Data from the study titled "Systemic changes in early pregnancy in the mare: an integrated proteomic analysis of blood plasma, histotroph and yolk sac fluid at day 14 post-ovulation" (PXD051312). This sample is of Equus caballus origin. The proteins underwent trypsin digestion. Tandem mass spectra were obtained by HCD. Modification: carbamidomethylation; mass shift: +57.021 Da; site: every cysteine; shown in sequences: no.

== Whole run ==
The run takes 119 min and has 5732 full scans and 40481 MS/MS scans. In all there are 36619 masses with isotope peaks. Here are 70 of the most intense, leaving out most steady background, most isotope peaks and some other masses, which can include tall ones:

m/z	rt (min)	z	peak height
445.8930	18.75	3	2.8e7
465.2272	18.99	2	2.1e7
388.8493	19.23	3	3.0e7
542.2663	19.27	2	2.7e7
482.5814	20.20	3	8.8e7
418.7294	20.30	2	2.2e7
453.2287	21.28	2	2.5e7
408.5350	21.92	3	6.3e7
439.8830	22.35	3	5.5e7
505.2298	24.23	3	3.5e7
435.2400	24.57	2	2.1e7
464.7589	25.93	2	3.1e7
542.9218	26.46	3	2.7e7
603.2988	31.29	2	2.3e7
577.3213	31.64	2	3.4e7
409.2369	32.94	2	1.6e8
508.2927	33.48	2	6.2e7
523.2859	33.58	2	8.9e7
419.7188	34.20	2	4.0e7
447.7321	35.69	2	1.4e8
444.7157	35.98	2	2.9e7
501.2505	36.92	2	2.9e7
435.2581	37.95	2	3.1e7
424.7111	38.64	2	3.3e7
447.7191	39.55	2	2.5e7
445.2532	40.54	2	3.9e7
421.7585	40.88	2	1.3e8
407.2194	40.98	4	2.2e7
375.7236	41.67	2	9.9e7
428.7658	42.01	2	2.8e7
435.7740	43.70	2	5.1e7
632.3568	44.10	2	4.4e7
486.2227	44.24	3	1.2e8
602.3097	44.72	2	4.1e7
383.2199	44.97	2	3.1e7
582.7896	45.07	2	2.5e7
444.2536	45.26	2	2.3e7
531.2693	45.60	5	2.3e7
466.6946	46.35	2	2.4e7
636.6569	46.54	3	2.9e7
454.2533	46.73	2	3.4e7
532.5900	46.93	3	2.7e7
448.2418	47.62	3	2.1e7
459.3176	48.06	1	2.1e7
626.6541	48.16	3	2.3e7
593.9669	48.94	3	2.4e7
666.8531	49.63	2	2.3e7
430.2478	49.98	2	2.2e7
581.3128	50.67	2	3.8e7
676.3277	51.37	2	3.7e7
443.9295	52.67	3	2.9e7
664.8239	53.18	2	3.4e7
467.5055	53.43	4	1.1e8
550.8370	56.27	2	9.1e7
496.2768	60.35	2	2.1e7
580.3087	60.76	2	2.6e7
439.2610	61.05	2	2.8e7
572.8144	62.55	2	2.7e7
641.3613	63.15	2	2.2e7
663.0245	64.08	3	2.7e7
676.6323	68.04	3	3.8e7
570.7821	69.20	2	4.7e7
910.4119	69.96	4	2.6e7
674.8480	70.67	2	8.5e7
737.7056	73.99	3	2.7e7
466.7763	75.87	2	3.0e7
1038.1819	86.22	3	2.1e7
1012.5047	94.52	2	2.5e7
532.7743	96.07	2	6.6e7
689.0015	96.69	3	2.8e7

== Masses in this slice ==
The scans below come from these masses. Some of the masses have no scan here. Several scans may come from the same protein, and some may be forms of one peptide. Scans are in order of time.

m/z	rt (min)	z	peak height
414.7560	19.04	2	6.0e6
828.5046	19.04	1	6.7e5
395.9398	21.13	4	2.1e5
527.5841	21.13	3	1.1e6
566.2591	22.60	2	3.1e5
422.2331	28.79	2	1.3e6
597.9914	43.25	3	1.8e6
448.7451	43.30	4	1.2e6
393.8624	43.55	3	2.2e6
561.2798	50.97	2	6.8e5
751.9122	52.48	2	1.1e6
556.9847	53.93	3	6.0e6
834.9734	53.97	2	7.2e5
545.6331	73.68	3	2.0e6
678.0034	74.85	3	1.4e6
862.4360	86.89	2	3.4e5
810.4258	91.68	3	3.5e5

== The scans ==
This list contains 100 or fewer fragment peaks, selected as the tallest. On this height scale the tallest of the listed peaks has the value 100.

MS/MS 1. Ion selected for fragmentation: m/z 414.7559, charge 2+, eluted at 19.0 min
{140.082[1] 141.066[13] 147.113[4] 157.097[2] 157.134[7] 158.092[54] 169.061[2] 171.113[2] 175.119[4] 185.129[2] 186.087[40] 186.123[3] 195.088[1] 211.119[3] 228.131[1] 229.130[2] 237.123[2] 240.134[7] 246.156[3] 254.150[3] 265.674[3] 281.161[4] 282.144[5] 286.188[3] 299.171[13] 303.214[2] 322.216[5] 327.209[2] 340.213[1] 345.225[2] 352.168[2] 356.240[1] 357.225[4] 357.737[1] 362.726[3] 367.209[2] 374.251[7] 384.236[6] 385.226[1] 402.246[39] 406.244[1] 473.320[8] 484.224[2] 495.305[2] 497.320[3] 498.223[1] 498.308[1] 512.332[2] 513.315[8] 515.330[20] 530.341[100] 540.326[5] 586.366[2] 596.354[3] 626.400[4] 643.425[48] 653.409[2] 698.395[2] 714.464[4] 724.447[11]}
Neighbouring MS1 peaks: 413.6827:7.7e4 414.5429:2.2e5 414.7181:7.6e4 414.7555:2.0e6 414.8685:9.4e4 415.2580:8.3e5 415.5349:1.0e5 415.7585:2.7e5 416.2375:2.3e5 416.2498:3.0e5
Top hit: NAIGVARK [99%]
Fragment annotation: 147.11 = y1, 303.21 = y2, 374.25 = y3, 473.32 = y4, 530.34 = y5, 265.67 = y5^2+, 643.43 = y6, 322.22 = y6^2+, 714.46 = y7, 357.74 = y7^2+, 186.09 = b2, 299.17 = b3, 286.19 = y2-NH3, 356.24 = y3-H2O, 357.23 = y3-NH3, 513.32 = y5-NH3, 626.40 = y6-NH3, 169.06 = b2-NH3, 281.16 = b3-H2O, 282.14 = b3-NH3, 158.09 = a2, 406.24 = parent-NH3^2+, 157.10 = internal-GV, 157.13 = internal-AI-CO, 171.11 = internal-IG, 185.13 = internal-AI, 384.24 = internal-GVAR

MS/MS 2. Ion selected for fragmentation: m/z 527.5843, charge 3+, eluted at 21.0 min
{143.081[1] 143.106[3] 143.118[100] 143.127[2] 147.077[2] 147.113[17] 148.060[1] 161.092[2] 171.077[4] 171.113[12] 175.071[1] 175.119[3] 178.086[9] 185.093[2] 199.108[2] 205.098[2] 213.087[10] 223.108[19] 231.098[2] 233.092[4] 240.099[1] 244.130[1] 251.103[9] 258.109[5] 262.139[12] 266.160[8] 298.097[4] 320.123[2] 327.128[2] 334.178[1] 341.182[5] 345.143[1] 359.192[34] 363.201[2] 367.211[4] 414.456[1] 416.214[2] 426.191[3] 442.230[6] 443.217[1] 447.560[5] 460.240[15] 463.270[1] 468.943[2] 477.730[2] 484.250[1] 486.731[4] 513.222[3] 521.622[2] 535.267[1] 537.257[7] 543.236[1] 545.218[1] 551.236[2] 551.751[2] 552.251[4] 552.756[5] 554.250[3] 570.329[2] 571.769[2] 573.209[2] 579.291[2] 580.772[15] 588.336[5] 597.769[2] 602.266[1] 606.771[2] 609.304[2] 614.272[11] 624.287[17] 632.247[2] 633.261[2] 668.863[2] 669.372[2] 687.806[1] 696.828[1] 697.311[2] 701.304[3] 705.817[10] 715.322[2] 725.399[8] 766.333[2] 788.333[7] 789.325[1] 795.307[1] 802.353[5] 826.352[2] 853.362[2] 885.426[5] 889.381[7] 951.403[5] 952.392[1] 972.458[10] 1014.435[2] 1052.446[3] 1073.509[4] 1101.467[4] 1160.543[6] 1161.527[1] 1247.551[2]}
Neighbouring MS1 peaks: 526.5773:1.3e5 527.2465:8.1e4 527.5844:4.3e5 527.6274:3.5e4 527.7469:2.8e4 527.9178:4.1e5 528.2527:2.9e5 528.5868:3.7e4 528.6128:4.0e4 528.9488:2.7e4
Top hit: GIYSSTSCHKTPDK [99%]
Fragment annotation: 147.11 = y1, 262.14 = y2, 359.19 = y3, 460.24 = y4, 588.34 = y5, 725.40 = y6, 363.20 = y6^2+, 885.43 = y7, 443.22 = y7^2+, 972.46 = y8, 486.73 = y8^2+, 1073.51 = y9, 537.26 = y9^2+, 1160.54 = y10, 580.77 = y10^2+, 624.29 = y11^2+, 705.82 = y12^2+, 171.11 = b2, 334.18 = b3, 244.13 = y2-H2O, 341.18 = y3-H2O, 442.23 = y4-H2O, 570.33 = y5-H2O, 477.73 = y8-H2O^2+, 571.77 = y10-H2O^2+, 697.31 = y12-NH3^2+, 552.25 = b10-H2O^2+, 143.12 = a2, 147.08 = internal-SS-CO, 175.07 = internal-SS, 185.09 = internal-PD-CO, 199.11 = internal-TP, 213.09 = internal-PD, 223.11 = internal-YS-CO, 233.09 = internal-YS-H2O, 251.10 = internal-YS, 266.16 = internal-HK, 298.10 = internal-CH, 367.21 = internal-HKT, 426.19 = internal-CHK, 513.22 = internal-SCHK, 552.76 = b10-H2O^2+ M+1

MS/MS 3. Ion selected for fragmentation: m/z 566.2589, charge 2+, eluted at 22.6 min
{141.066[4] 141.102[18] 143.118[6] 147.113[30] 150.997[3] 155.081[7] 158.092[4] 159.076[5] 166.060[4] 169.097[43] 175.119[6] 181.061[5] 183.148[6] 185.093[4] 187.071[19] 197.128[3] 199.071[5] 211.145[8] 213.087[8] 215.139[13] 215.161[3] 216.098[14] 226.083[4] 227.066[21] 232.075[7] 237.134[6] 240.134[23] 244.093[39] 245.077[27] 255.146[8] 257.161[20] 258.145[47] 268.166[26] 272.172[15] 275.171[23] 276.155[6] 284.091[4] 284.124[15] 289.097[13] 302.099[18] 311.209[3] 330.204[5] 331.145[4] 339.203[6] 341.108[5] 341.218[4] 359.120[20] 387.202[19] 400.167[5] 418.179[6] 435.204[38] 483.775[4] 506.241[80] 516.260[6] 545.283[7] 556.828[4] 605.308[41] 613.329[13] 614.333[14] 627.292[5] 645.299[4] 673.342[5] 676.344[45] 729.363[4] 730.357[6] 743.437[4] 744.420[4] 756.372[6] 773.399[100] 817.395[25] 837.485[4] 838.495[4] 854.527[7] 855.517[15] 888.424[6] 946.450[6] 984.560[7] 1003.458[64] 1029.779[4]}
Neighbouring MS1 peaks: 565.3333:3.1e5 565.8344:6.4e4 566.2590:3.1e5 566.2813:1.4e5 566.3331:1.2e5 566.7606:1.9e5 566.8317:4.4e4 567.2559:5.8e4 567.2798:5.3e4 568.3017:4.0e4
Top hit: GGEDPAVACQK [99%]
Fragment annotation: 147.11 = y1, 275.17 = y2, 435.20 = y3, 506.24 = y4, 605.31 = y5, 676.34 = y6, 773.40 = y7, 387.20 = y7^2+, 888.42 = y8, 244.09 = b3, 359.12 = b4, 257.16 = y2-H2O, 258.15 = y2-NH3, 418.18 = y3-NH3, 756.37 = y7-NH3, 226.08 = b3-H2O, 341.11 = b4-H2O, 216.10 = a3, 141.10 = internal-PA-CO, 159.08 = internal-GE-CO, 169.10 = internal-PA, 185.09 = internal-DP-CO, 187.07 = internal-GE, 213.09 = internal-DP, 227.07 = internal-ED-H2O, 232.08 = internal-AC, 245.08 = internal-ED, 268.17 = internal-PAV, 284.12 = internal-DPA, 289.10 = internal-CQ, 302.10 = internal-GED, 331.15 = internal-VAC, 339.20 = internal-PAVA, 627.29 = internal-PAVACQ

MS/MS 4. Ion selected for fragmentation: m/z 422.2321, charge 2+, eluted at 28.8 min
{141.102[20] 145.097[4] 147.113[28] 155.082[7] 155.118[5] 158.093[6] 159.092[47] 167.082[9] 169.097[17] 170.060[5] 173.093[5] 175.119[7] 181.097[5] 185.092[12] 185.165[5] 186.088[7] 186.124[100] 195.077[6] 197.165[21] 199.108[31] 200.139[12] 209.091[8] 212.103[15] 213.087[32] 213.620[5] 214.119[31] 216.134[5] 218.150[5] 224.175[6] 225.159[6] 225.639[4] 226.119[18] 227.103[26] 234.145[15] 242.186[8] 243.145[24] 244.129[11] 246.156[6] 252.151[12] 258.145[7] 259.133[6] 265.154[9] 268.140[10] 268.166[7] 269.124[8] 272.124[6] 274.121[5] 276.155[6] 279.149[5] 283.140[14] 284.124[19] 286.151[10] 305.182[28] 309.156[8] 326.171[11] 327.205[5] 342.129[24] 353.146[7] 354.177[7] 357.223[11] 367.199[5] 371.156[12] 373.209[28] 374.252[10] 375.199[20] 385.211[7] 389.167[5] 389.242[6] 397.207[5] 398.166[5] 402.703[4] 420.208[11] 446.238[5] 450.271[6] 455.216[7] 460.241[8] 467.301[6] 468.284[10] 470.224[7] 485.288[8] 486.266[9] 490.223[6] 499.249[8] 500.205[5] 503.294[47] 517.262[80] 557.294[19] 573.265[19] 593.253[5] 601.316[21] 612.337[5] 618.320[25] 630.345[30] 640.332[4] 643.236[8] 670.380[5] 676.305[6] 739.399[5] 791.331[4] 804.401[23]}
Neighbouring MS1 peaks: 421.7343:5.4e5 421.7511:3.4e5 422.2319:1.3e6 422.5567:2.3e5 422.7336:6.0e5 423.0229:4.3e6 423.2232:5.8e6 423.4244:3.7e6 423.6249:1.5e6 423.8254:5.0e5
Top hit: NVIPDASK [99%]
Fragment annotation: 147.11 = y1, 234.15 = y2, 305.18 = y3, 420.21 = y4, 517.26 = y5, 259.13 = y5^2+, 630.35 = y6, 214.12 = b2, 327.21 = b3, 216.13 = y2-H2O, 499.25 = y5-H2O, 612.34 = y6-H2O, 186.12 = a2, 284.12 = internal-PDA, 326.17 = internal-IPD, 371.16 = internal-PDAS, 397.21 = internal-IPDA
Probably mixed in: ATLPSPEK/2 at m/z 421.73, with 173.09 = b2, 276.16 = y2, 373.21 = y3, 460.24 = y4, 557.29 = y5, 670.38 = y6

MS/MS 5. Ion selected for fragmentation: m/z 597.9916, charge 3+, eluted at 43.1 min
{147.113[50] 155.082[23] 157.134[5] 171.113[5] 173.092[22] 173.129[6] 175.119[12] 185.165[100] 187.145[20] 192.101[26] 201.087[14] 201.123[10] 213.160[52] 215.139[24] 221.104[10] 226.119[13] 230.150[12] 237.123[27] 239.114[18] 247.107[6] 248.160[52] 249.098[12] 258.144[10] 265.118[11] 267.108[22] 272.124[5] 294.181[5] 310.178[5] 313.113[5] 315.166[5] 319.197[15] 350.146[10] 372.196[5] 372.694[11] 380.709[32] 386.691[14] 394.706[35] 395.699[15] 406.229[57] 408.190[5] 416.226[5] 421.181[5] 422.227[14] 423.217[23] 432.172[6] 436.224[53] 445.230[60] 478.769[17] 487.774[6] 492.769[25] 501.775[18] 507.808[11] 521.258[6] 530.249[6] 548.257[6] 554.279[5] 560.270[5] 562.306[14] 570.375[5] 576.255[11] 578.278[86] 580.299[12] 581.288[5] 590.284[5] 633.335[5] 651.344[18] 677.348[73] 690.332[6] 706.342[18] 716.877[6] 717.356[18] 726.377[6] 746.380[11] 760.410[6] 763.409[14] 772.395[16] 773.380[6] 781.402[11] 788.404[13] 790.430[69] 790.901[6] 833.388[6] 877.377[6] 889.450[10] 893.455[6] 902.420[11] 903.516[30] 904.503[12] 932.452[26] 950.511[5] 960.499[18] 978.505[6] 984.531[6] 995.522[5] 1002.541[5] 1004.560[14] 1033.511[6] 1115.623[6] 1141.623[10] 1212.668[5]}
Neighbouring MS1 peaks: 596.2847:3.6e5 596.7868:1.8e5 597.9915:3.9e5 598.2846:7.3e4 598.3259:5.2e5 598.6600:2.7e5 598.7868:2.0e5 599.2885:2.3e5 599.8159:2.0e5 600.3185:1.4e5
Top hit: VLEHTAHTLLVGDSATK [99%]
Fragment annotation: 147.11 = y1, 248.16 = y2, 319.20 = y3, 406.23 = y4, 521.26 = y5, 578.28 = y6, 677.35 = y7, 790.43 = y8, 903.52 = y9, 1004.56 = y10, 1141.62 = y11, 1212.67 = y12, 213.16 = b2, 651.34 = b6, 788.40 = b7, 394.71 = b7^2+, 889.45 = b8, 445.23 = b8^2+, 1002.54 = b9, 501.78 = b9^2+, 1115.62 = b10, 230.15 = y2-H2O, 560.27 = y6-H2O, 716.88 = y14-H2O^2+, 781.40 = y15-H2O^2+, 633.34 = b6-H2O, 436.22 = b8-H2O^2+, 984.53 = b9-H2O, 492.77 = b9-H2O^2+, 185.17 = a2, 760.41 = a7, 155.08 = internal-TA-H2O, 173.09 = internal-TA, 187.15 = internal-TL-CO, 215.14 = internal-TL, 221.10 = internal-HT-H2O, 239.11 = internal-HT, 249.10 = internal-EH-H2O, 267.11 = internal-EH, 272.12 = internal-VGD

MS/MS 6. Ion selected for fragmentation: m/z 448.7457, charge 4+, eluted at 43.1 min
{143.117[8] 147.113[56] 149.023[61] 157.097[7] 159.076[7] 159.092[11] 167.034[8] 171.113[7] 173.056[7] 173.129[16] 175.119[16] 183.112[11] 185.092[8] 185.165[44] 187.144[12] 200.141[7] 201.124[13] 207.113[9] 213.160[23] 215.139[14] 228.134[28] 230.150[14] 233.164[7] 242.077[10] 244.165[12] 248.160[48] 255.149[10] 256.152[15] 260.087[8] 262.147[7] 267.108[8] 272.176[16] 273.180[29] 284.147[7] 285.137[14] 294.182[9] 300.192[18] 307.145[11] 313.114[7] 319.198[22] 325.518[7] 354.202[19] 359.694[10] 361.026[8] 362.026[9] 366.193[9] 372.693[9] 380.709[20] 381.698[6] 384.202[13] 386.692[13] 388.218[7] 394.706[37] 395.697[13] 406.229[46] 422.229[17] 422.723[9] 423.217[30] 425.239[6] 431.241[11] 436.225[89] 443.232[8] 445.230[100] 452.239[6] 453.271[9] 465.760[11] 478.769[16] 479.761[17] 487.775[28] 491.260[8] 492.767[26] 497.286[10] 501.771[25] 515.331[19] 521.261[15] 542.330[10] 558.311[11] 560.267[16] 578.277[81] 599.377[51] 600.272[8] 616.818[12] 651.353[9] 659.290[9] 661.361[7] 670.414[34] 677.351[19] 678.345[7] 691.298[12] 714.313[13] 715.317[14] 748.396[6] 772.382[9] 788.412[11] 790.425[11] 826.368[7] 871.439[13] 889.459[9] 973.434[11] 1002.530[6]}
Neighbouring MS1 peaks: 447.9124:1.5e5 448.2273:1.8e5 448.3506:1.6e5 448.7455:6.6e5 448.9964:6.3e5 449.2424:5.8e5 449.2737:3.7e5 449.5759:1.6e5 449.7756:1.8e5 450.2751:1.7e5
The same neutral mass as scan 5, in a different charge state and at about the same time. Shared peaks include that scan's y1, y2, y3, y4, y5, y6, y7 and y8.
Top hit: VLEHTAHTLLVGDSATK [99%]
Fragment annotation: 147.11 = y1, 248.16 = y2, 319.20 = y3, 406.23 = y4, 521.26 = y5, 578.28 = y6, 677.35 = y7, 790.43 = y8, 213.16 = b2, 651.35 = b6, 788.41 = b7, 394.71 = b7^2+, 889.46 = b8, 445.23 = b8^2+, 1002.53 = b9, 501.77 = b9^2+, 558.31 = b10^2+, 230.15 = y2-H2O, 388.22 = y4-H2O, 560.27 = y6-H2O, 871.44 = b8-H2O, 436.23 = b8-H2O^2+, 492.77 = b9-H2O^2+, 185.17 = a2, 157.10 = internal-VG, 159.08 = internal-SA, 173.06 = internal-GD, 187.14 = internal-TL-CO, 215.14 = internal-TL, 242.08 = internal-GDS-H2O, 260.09 = internal-GDS, 267.11 = internal-EH

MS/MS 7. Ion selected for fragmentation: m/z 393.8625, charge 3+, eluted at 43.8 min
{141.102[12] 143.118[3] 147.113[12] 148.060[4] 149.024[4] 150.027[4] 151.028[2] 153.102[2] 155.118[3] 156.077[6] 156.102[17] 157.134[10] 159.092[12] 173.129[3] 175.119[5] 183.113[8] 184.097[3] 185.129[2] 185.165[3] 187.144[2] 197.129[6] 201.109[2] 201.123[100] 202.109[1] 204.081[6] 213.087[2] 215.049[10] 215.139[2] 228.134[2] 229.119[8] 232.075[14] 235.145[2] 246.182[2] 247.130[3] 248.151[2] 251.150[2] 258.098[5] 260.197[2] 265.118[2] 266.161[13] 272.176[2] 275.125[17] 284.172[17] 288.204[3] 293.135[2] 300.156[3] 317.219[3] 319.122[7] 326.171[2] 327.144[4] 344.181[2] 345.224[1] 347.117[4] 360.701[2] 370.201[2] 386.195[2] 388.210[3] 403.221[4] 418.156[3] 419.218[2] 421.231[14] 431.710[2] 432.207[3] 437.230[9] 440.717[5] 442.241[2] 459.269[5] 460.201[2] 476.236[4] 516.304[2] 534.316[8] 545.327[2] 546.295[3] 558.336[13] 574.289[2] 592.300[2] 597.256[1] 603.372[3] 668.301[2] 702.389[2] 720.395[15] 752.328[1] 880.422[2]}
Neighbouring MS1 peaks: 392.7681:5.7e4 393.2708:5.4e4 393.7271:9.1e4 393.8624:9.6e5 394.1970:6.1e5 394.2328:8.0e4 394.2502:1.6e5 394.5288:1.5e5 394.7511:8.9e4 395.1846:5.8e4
Top hit: DIACWIHHK [99%]
Fragment annotation: 147.11 = y1, 284.17 = y2, 421.23 = y3, 534.32 = y4, 720.40 = y5, 360.70 = y5^2+, 880.42 = y6, 440.72 = y6^2+, 476.24 = y7^2+, 229.12 = b2, 300.16 = b3, 266.16 = y2-H2O, 403.22 = y3-H2O, 516.30 = y4-H2O, 432.21 = y6-NH3^2+, 201.12 = a2, 157.13 = internal-IA-CO, 185.13 = internal-IA, 204.08 = internal-AC-CO, 232.08 = internal-AC, 247.13 = internal-HH-CO, 251.15 = internal-IH, 275.13 = internal-HH, 319.12 = internal-CW-CO, 347.12 = internal-CW, 388.21 = internal-IHH, 418.16 = internal-ACW, 437.23 = internal-WIH, 460.20 = internal-CWI, 574.29 = internal-WIHH, 159.09 = immonium W

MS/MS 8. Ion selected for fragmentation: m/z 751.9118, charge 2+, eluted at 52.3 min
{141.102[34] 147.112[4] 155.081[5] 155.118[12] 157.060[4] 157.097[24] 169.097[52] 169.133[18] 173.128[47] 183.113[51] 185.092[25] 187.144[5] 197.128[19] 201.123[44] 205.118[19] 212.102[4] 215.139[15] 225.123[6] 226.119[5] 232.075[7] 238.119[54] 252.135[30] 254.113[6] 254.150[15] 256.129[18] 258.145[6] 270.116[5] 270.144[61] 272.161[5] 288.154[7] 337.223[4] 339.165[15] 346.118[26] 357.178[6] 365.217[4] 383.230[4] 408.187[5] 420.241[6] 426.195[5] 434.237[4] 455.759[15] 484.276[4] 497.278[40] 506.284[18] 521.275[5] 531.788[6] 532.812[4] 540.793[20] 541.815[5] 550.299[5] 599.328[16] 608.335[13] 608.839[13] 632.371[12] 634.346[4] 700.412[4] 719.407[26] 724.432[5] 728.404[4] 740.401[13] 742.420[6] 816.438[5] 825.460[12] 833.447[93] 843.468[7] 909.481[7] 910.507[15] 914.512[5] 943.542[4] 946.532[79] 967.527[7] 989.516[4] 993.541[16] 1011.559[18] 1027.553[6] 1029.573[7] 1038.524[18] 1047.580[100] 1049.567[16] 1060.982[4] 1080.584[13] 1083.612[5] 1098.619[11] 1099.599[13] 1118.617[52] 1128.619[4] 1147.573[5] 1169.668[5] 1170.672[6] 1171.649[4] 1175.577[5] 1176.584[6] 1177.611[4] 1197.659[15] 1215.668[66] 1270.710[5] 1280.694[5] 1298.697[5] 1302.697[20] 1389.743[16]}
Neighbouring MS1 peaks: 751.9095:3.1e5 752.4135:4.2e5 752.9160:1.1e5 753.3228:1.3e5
Top hit: LSSPATLNSRVATVS [99%]
Fragment annotation: 205.12 = y2, 632.37 = y6, 719.41 = y7, 833.45 = y8, 946.53 = y9, 1047.58 = y10, 1118.62 = y11, 1215.67 = y12, 608.34 = y12^2+, 1302.70 = y13, 1389.74 = y14, 201.12 = b2, 288.15 = b3, 1027.55 = b10, 1197.66 = b12, 599.33 = b12^2+, 1298.70 = b13, 1029.57 = y10-H2O, 183.11 = b2-H2O, 270.14 = b3-H2O, 1280.69 = b13-H2O, 173.13 = a2, 1169.67 = a12, 1270.71 = a13, 141.10 = internal-PA-CO, 157.10 = internal-SP-CO, 169.10 = internal-PA, 185.09 = internal-SP, 187.14 = internal-TL-CO, 197.13 = internal-TL-H2O, 215.14 = internal-TL, 238.12 = internal-SPA-H2O, 254.15 = internal-VAT-H2O, 256.13 = internal-SPA, 272.16 = internal-VAT, 357.18 = internal-SPAT, 383.23 = internal-PATL, 608.84 = y12^2+ M+1, 1170.67 = a12 M+1

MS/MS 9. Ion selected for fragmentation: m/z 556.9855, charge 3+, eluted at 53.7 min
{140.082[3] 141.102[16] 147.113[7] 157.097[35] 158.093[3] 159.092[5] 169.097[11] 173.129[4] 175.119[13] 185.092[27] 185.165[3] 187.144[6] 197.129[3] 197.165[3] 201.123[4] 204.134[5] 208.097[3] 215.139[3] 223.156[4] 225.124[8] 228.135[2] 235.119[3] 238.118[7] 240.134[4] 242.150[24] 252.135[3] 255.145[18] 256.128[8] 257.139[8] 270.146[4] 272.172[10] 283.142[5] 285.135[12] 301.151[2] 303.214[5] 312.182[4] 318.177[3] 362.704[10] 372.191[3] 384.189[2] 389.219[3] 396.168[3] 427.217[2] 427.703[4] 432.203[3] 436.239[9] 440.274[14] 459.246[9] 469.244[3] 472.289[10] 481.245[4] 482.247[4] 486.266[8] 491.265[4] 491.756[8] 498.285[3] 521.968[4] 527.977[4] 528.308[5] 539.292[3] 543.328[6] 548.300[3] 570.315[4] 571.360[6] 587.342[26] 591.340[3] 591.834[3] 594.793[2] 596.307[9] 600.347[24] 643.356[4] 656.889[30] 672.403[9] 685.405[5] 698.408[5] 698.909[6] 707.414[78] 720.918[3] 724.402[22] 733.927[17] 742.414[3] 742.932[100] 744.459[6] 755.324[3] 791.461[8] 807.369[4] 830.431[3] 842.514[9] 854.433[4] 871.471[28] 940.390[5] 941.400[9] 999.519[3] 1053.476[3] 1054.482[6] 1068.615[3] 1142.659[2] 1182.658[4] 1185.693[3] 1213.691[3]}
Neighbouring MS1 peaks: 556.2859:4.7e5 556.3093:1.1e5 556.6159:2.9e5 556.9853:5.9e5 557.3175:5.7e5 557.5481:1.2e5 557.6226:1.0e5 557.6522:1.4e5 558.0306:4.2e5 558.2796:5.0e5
Top hit: SPATLNSRVATVSLPR [99%]
Fragment annotation: 175.12 = y1, 272.17 = y2, 472.29 = y4, 571.36 = y5, 672.40 = y6, 842.51 = y8, 543.33 = y10^2+, 600.35 = y11^2+, 656.89 = y12^2+, 707.41 = y13^2+, 742.93 = y14^2+, 791.46 = y15^2+, 527.98 = y15^3+, 185.09 = b2, 256.13 = b3, 158.09 = y1-NH3, 255.15 = y2-NH3, 1068.62 = y10-NH3, 1182.66 = y11-NH3, 591.34 = y11-H2O^2+, 591.83 = y11-NH3^2+, 698.41 = y13-H2O^2+, 733.93 = y14-H2O^2+, 238.12 = b3-H2O, 157.10 = a2, 228.14 = a3, 141.10 = internal-PA-CO, 169.10 = internal-PA, 173.13 = internal-TV-CO, 187.14 = internal-TL-CO, 197.13 = internal-TL-H2O, 201.12 = internal-TV, 215.14 = internal-TL, 252.14 = internal-PAT-H2O, 270.15 = internal-PAT, 528.31 = y15^3+ M+1, 698.91 = y13-H2O^2+ M+1

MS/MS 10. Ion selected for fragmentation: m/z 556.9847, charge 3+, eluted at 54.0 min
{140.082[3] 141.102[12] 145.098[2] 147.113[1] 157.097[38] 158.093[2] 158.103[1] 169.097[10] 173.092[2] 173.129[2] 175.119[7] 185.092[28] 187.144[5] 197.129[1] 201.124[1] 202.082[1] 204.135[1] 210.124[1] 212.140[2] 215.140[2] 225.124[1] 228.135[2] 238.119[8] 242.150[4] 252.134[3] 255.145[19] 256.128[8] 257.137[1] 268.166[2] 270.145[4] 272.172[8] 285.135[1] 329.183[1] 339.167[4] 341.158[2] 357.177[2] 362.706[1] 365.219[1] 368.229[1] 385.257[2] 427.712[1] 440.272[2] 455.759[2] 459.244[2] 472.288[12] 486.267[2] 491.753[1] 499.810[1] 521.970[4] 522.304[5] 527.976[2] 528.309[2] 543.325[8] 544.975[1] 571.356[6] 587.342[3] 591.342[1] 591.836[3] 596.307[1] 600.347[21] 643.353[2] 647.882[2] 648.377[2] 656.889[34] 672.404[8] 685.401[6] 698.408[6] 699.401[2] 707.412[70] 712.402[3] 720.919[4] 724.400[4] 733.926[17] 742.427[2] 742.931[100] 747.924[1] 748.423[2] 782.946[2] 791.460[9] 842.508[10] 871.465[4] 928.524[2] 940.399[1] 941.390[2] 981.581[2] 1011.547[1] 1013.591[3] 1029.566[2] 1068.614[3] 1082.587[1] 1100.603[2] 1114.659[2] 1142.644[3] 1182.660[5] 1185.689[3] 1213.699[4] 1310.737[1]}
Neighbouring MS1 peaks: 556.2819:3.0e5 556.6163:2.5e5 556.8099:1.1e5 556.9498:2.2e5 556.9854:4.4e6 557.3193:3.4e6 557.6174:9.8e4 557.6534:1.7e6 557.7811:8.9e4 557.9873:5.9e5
The same precursor as scan 9 and at about the same time. Recurring here: scan 9's y8, y10^2+, y11^2+, y12^2+, y13^2+, y14^2+, y15^2+ and y15^3+.
Top hit: SPATLNSRVATVSLPR [99%]
Fragment annotation: 175.12 = y1, 272.17 = y2, 385.26 = y3, 472.29 = y4, 571.36 = y5, 672.40 = y6, 842.51 = y8, 499.81 = y9^2+, 543.33 = y10^2+, 600.35 = y11^2+, 656.89 = y12^2+, 707.41 = y13^2+, 742.93 = y14^2+, 791.46 = y15^2+, 527.98 = y15^3+, 185.09 = b2, 256.13 = b3, 357.18 = b4, 747.92 = b15^2+, 158.09 = y1-NH3, 255.15 = y2-NH3, 368.23 = y3-NH3, 981.58 = y9-NH3, 1068.61 = y10-NH3, 1182.66 = y11-NH3, 591.34 = y11-H2O^2+, 591.84 = y11-NH3^2+, 647.88 = y12-H2O^2+, 648.38 = y12-NH3^2+, 698.41 = y13-H2O^2+, 733.93 = y14-H2O^2+, 782.95 = y15-NH3^2+, 238.12 = b3-H2O, 339.17 = b4-H2O, 157.10 = a2, 228.14 = a3, 329.18 = a4, 141.10 = internal-PA-CO, 145.10 = internal-AT-CO, 169.10 = internal-PA, 173.09 = internal-AT, 173.13 = internal-TV-CO, 187.14 = internal-TL-CO, 197.13 = internal-TL-H2O, 201.12 = internal-TV, 202.08 = internal-NS, 215.14 = internal-TL, 252.13 = internal-PAT-H2O, 270.15 = internal-PAT, 528.31 = y15^3+ M+1, 748.42 = b15^2+ M+1

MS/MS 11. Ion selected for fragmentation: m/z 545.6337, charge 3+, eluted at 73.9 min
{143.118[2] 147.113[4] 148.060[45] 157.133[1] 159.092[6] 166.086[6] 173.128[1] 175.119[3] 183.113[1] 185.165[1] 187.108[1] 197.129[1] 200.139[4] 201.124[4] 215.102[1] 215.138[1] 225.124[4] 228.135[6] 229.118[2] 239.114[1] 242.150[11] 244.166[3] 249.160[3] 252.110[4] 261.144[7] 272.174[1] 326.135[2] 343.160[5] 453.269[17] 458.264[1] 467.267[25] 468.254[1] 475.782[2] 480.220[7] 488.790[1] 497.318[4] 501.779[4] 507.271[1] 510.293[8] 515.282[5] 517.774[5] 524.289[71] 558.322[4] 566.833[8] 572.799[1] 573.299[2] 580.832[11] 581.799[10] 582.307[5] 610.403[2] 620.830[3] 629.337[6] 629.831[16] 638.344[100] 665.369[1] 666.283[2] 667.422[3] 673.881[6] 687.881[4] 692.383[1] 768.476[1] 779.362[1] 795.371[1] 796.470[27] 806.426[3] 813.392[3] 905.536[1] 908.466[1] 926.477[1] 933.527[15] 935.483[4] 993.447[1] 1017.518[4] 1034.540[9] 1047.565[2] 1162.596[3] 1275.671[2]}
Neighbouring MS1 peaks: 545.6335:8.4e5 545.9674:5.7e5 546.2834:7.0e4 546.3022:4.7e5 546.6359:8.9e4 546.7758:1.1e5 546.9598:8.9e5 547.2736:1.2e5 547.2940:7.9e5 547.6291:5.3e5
Top hit: IQVRLGEHNIDVLE [99%]
Fragment annotation: 148.06 = y1, 261.14 = y2, 242.15 = b2, 497.32 = b4, 249.16 = b4^2+, 610.40 = b5, 667.42 = b6, 796.47 = b7, 933.53 = b8, 467.27 = b8^2+, 1047.57 = b9, 524.29 = b9^2+, 580.83 = b10^2+, 1275.67 = b11, 638.34 = b11^2+, 687.88 = b12^2+, 225.12 = b2-NH3, 458.26 = b8-H2O^2+, 515.28 = b9-H2O^2+, 629.34 = b11-H2O^2+, 629.83 = b11-NH3^2+, 768.48 = a7, 905.54 = a8, 187.11 = internal-DV-CO, 200.14 = internal-QV-CO, 201.12 = internal-ID-CO, 215.10 = internal-DV, 228.14 = internal-QV, 229.12 = internal-ID, 252.11 = internal-HN, 343.16 = internal-NID, 480.22 = internal-HNID

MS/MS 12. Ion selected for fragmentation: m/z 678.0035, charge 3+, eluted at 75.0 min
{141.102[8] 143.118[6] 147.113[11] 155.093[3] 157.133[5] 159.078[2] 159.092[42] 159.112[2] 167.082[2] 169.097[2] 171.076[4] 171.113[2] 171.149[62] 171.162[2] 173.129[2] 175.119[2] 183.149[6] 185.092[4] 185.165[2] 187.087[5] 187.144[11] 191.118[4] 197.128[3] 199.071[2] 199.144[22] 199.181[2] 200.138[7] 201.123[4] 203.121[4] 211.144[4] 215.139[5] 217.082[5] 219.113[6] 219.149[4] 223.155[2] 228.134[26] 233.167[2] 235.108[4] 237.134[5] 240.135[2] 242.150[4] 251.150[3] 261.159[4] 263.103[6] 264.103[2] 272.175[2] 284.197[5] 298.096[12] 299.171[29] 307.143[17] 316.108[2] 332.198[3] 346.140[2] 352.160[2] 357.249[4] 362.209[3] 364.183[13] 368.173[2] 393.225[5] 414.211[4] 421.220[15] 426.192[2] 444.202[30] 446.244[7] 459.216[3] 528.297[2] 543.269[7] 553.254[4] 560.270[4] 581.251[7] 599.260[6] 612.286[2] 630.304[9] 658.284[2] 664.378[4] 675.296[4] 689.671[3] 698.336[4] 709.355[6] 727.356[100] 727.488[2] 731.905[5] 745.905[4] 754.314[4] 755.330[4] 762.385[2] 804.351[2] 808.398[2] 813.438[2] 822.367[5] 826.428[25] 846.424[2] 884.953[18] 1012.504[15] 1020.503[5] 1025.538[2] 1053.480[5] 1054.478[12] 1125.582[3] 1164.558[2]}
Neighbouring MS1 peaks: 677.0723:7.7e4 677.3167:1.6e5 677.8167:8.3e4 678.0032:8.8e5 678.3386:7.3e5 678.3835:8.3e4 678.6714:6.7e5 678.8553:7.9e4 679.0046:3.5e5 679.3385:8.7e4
Top hit: VVFDTGSSNLWVPSVHCK [99%]
Fragment annotation: 147.11 = y1, 307.14 = y2, 444.20 = y3, 543.27 = y4, 630.30 = y5, 727.36 = y6, 364.18 = y6^2+, 826.43 = y7, 1012.50 = y8, 1125.58 = y9, 199.14 = b2, 1020.50 = b10, 426.19 = y3-H2O, 612.29 = y5-H2O, 171.15 = a2, 159.08 = internal-TG, 167.08 = internal-PS-H2O, 185.09 = internal-PS, 197.13 = internal-VP, 199.07 = internal-DT-H2O, 200.14 = internal-NL-CO, 217.08 = internal-DT, 228.13 = internal-NL, 235.11 = internal-FD-CO, 237.13 = internal-VH, 263.10 = internal-FD, 298.10 = internal-HC, 414.21 = internal-NLW, 421.22 = internal-PSVH, 581.25 = internal-PSVHC, 159.09 = immonium W

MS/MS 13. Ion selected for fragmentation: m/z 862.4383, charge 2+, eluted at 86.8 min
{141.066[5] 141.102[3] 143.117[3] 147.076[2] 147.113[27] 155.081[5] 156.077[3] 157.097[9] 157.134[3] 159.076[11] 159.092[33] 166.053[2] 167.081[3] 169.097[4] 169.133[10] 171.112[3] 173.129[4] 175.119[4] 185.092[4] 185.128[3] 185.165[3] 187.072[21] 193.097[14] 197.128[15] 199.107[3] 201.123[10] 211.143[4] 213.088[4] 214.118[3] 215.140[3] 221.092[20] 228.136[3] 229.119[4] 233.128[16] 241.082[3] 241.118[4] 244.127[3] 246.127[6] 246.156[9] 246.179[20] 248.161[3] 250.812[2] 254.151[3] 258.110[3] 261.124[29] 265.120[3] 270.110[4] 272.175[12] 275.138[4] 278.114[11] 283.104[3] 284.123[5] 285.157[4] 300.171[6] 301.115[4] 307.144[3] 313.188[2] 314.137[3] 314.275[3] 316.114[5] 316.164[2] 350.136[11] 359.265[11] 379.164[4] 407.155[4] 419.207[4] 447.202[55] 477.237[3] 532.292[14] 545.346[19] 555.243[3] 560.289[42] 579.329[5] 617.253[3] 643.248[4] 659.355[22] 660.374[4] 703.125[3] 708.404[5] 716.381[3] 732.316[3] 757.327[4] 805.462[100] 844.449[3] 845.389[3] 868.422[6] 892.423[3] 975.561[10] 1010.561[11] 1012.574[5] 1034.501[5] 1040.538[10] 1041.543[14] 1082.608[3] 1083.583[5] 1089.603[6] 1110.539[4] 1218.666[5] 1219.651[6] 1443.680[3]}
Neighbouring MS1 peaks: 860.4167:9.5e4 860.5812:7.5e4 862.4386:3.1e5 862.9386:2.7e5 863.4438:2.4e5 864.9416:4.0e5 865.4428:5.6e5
Top hit: VGYGEENGIPYWIVK [99%]
Fragment annotation: 147.11 = y1, 246.18 = y2, 359.27 = y3, 545.35 = y4, 708.40 = y5, 805.46 = y6, 975.56 = y8, 1089.60 = y9, 1218.67 = y10, 157.10 = b2, 617.25 = b6-H2O, 278.11 = internal-GYG, 283.10 = internal-ENG-H2O, 285.16 = internal-NGI, 301.12 = internal-ENG, 316.11 = internal-GEE, 350.14 = internal-YGE, 407.16 = internal-GYGE, 447.20 = internal-PYW, 560.29 = internal-IPYW, 659.36 = internal-PYWIV, 159.09 = immonium W

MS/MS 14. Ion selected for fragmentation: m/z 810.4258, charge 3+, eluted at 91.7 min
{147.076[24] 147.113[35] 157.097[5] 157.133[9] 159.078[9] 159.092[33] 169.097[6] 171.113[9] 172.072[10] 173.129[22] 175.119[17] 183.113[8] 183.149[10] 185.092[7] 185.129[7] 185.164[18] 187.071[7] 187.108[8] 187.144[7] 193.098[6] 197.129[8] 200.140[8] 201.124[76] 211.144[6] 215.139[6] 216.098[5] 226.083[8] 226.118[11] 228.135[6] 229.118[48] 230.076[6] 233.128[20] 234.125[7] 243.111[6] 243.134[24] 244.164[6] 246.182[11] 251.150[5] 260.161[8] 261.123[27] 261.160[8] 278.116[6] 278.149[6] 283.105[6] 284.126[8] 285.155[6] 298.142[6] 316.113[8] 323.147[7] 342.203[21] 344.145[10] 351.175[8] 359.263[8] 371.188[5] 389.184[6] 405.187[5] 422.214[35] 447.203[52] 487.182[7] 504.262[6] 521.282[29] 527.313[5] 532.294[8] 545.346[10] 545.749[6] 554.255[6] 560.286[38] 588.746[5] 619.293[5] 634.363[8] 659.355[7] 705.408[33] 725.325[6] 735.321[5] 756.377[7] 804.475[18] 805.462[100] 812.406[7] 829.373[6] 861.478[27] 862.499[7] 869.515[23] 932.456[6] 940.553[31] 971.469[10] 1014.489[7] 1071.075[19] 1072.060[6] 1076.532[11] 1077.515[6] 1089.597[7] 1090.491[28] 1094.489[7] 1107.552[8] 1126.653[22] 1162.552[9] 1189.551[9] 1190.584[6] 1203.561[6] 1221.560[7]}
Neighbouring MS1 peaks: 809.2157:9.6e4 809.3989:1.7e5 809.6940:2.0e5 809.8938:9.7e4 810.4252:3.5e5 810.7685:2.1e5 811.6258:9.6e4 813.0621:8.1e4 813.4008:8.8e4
Top hit: VNHAVLAVGYGEENGIPYWIVK isolated at M+1 [95%]
Fragment annotation: 147.11 = y1, 246.18 = y2, 359.26 = y3, 545.35 = y4, 805.46 = y6, 1089.60 = y9, 351.18 = b3, 422.21 = b4, 521.28 = b5, 634.36 = b6, 705.41 = b7, 804.48 = b8, 861.48 = b9, 812.41 = b16^2+, 405.19 = b4-NH3, 504.26 = b5-NH3, 532.29 = b11-H2O^2+, 228.14 = internal-AVG, 285.16 = internal-NGI, 316.11 = internal-GEE, 323.15 = internal-NHA, 447.20 = internal-PYW, 560.29 = internal-IPYW, 659.36 = internal-PYWIV, 159.09 = immonium W

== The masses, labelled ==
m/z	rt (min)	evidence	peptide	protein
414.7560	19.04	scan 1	NAIGVARK	AGA
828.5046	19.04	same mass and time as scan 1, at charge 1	NAIGVARK	AGA
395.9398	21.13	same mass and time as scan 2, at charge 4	GIYSSTSCHKTPDK	Pro-cathepsin H (A0A5F5PPS9)
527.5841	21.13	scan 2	GIYSSTSCHKTPDK	Pro-cathepsin H (A0A5F5PPS9)
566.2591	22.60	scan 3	GGEDPAVACQK	AGA
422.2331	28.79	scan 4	NVIPDASK	AGA
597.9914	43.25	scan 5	VLEHTAHTLLVGDSATK	AGA
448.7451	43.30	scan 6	VLEHTAHTLLVGDSATK	AGA
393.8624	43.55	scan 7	DIACWIHHK	CTSD
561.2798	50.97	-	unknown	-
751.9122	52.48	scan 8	LSSPATLNSRVATVS	Trypsin (P00761) of Sus scrofa, a contaminant
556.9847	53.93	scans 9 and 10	SPATLNSRVATVSLPR	Trypsin (P00761) of Sus scrofa, a contaminant
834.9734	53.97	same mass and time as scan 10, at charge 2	SPATLNSRVATVSLPR	Trypsin (P00761) of Sus scrofa, a contaminant
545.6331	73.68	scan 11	IQVRLGEHNIDVLE	Trypsin (P00761) of Sus scrofa, a contaminant
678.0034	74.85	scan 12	VVFDTGSSNLWVPSVHCK	CTSD
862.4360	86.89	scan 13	VGYGEENGIPYWIVK	Pro-cathepsin H (A0A5F5PPS9)
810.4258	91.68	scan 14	VNHAVLAVGYGEENGIPYWIVK isolated at M+1	Pro-cathepsin H (A0A5F5PPS9)

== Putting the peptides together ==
- Scans 1, 3, 4, 5 and 6: 4 peptides of N(4)-(Beta-N-acetylglucosaminyl)-L-asparaginase (AGA, A0A5F5PLI4). These scans cover residues 110-134, 170-177 and 278-288 of its 346 residues.
- Scans 2, 13 and 14: 3 peptides of Pro-cathepsin H (A0A5F5PPS9). These scans cover residues 316-351 of its 392 residues.
- Scans 7 and 12: 2 peptides of Cathepsin D (CTSD, A0A3Q2KW49). These scans cover residues 98-115 and 118-126 of its 414 residues.
- Scans 8, 9, 10 and 11: 3 peptides of Trypsin (P00761, Sus scrofa), a common contaminant. These scans cover residues 54-67 and 98-115 of its 231 residues.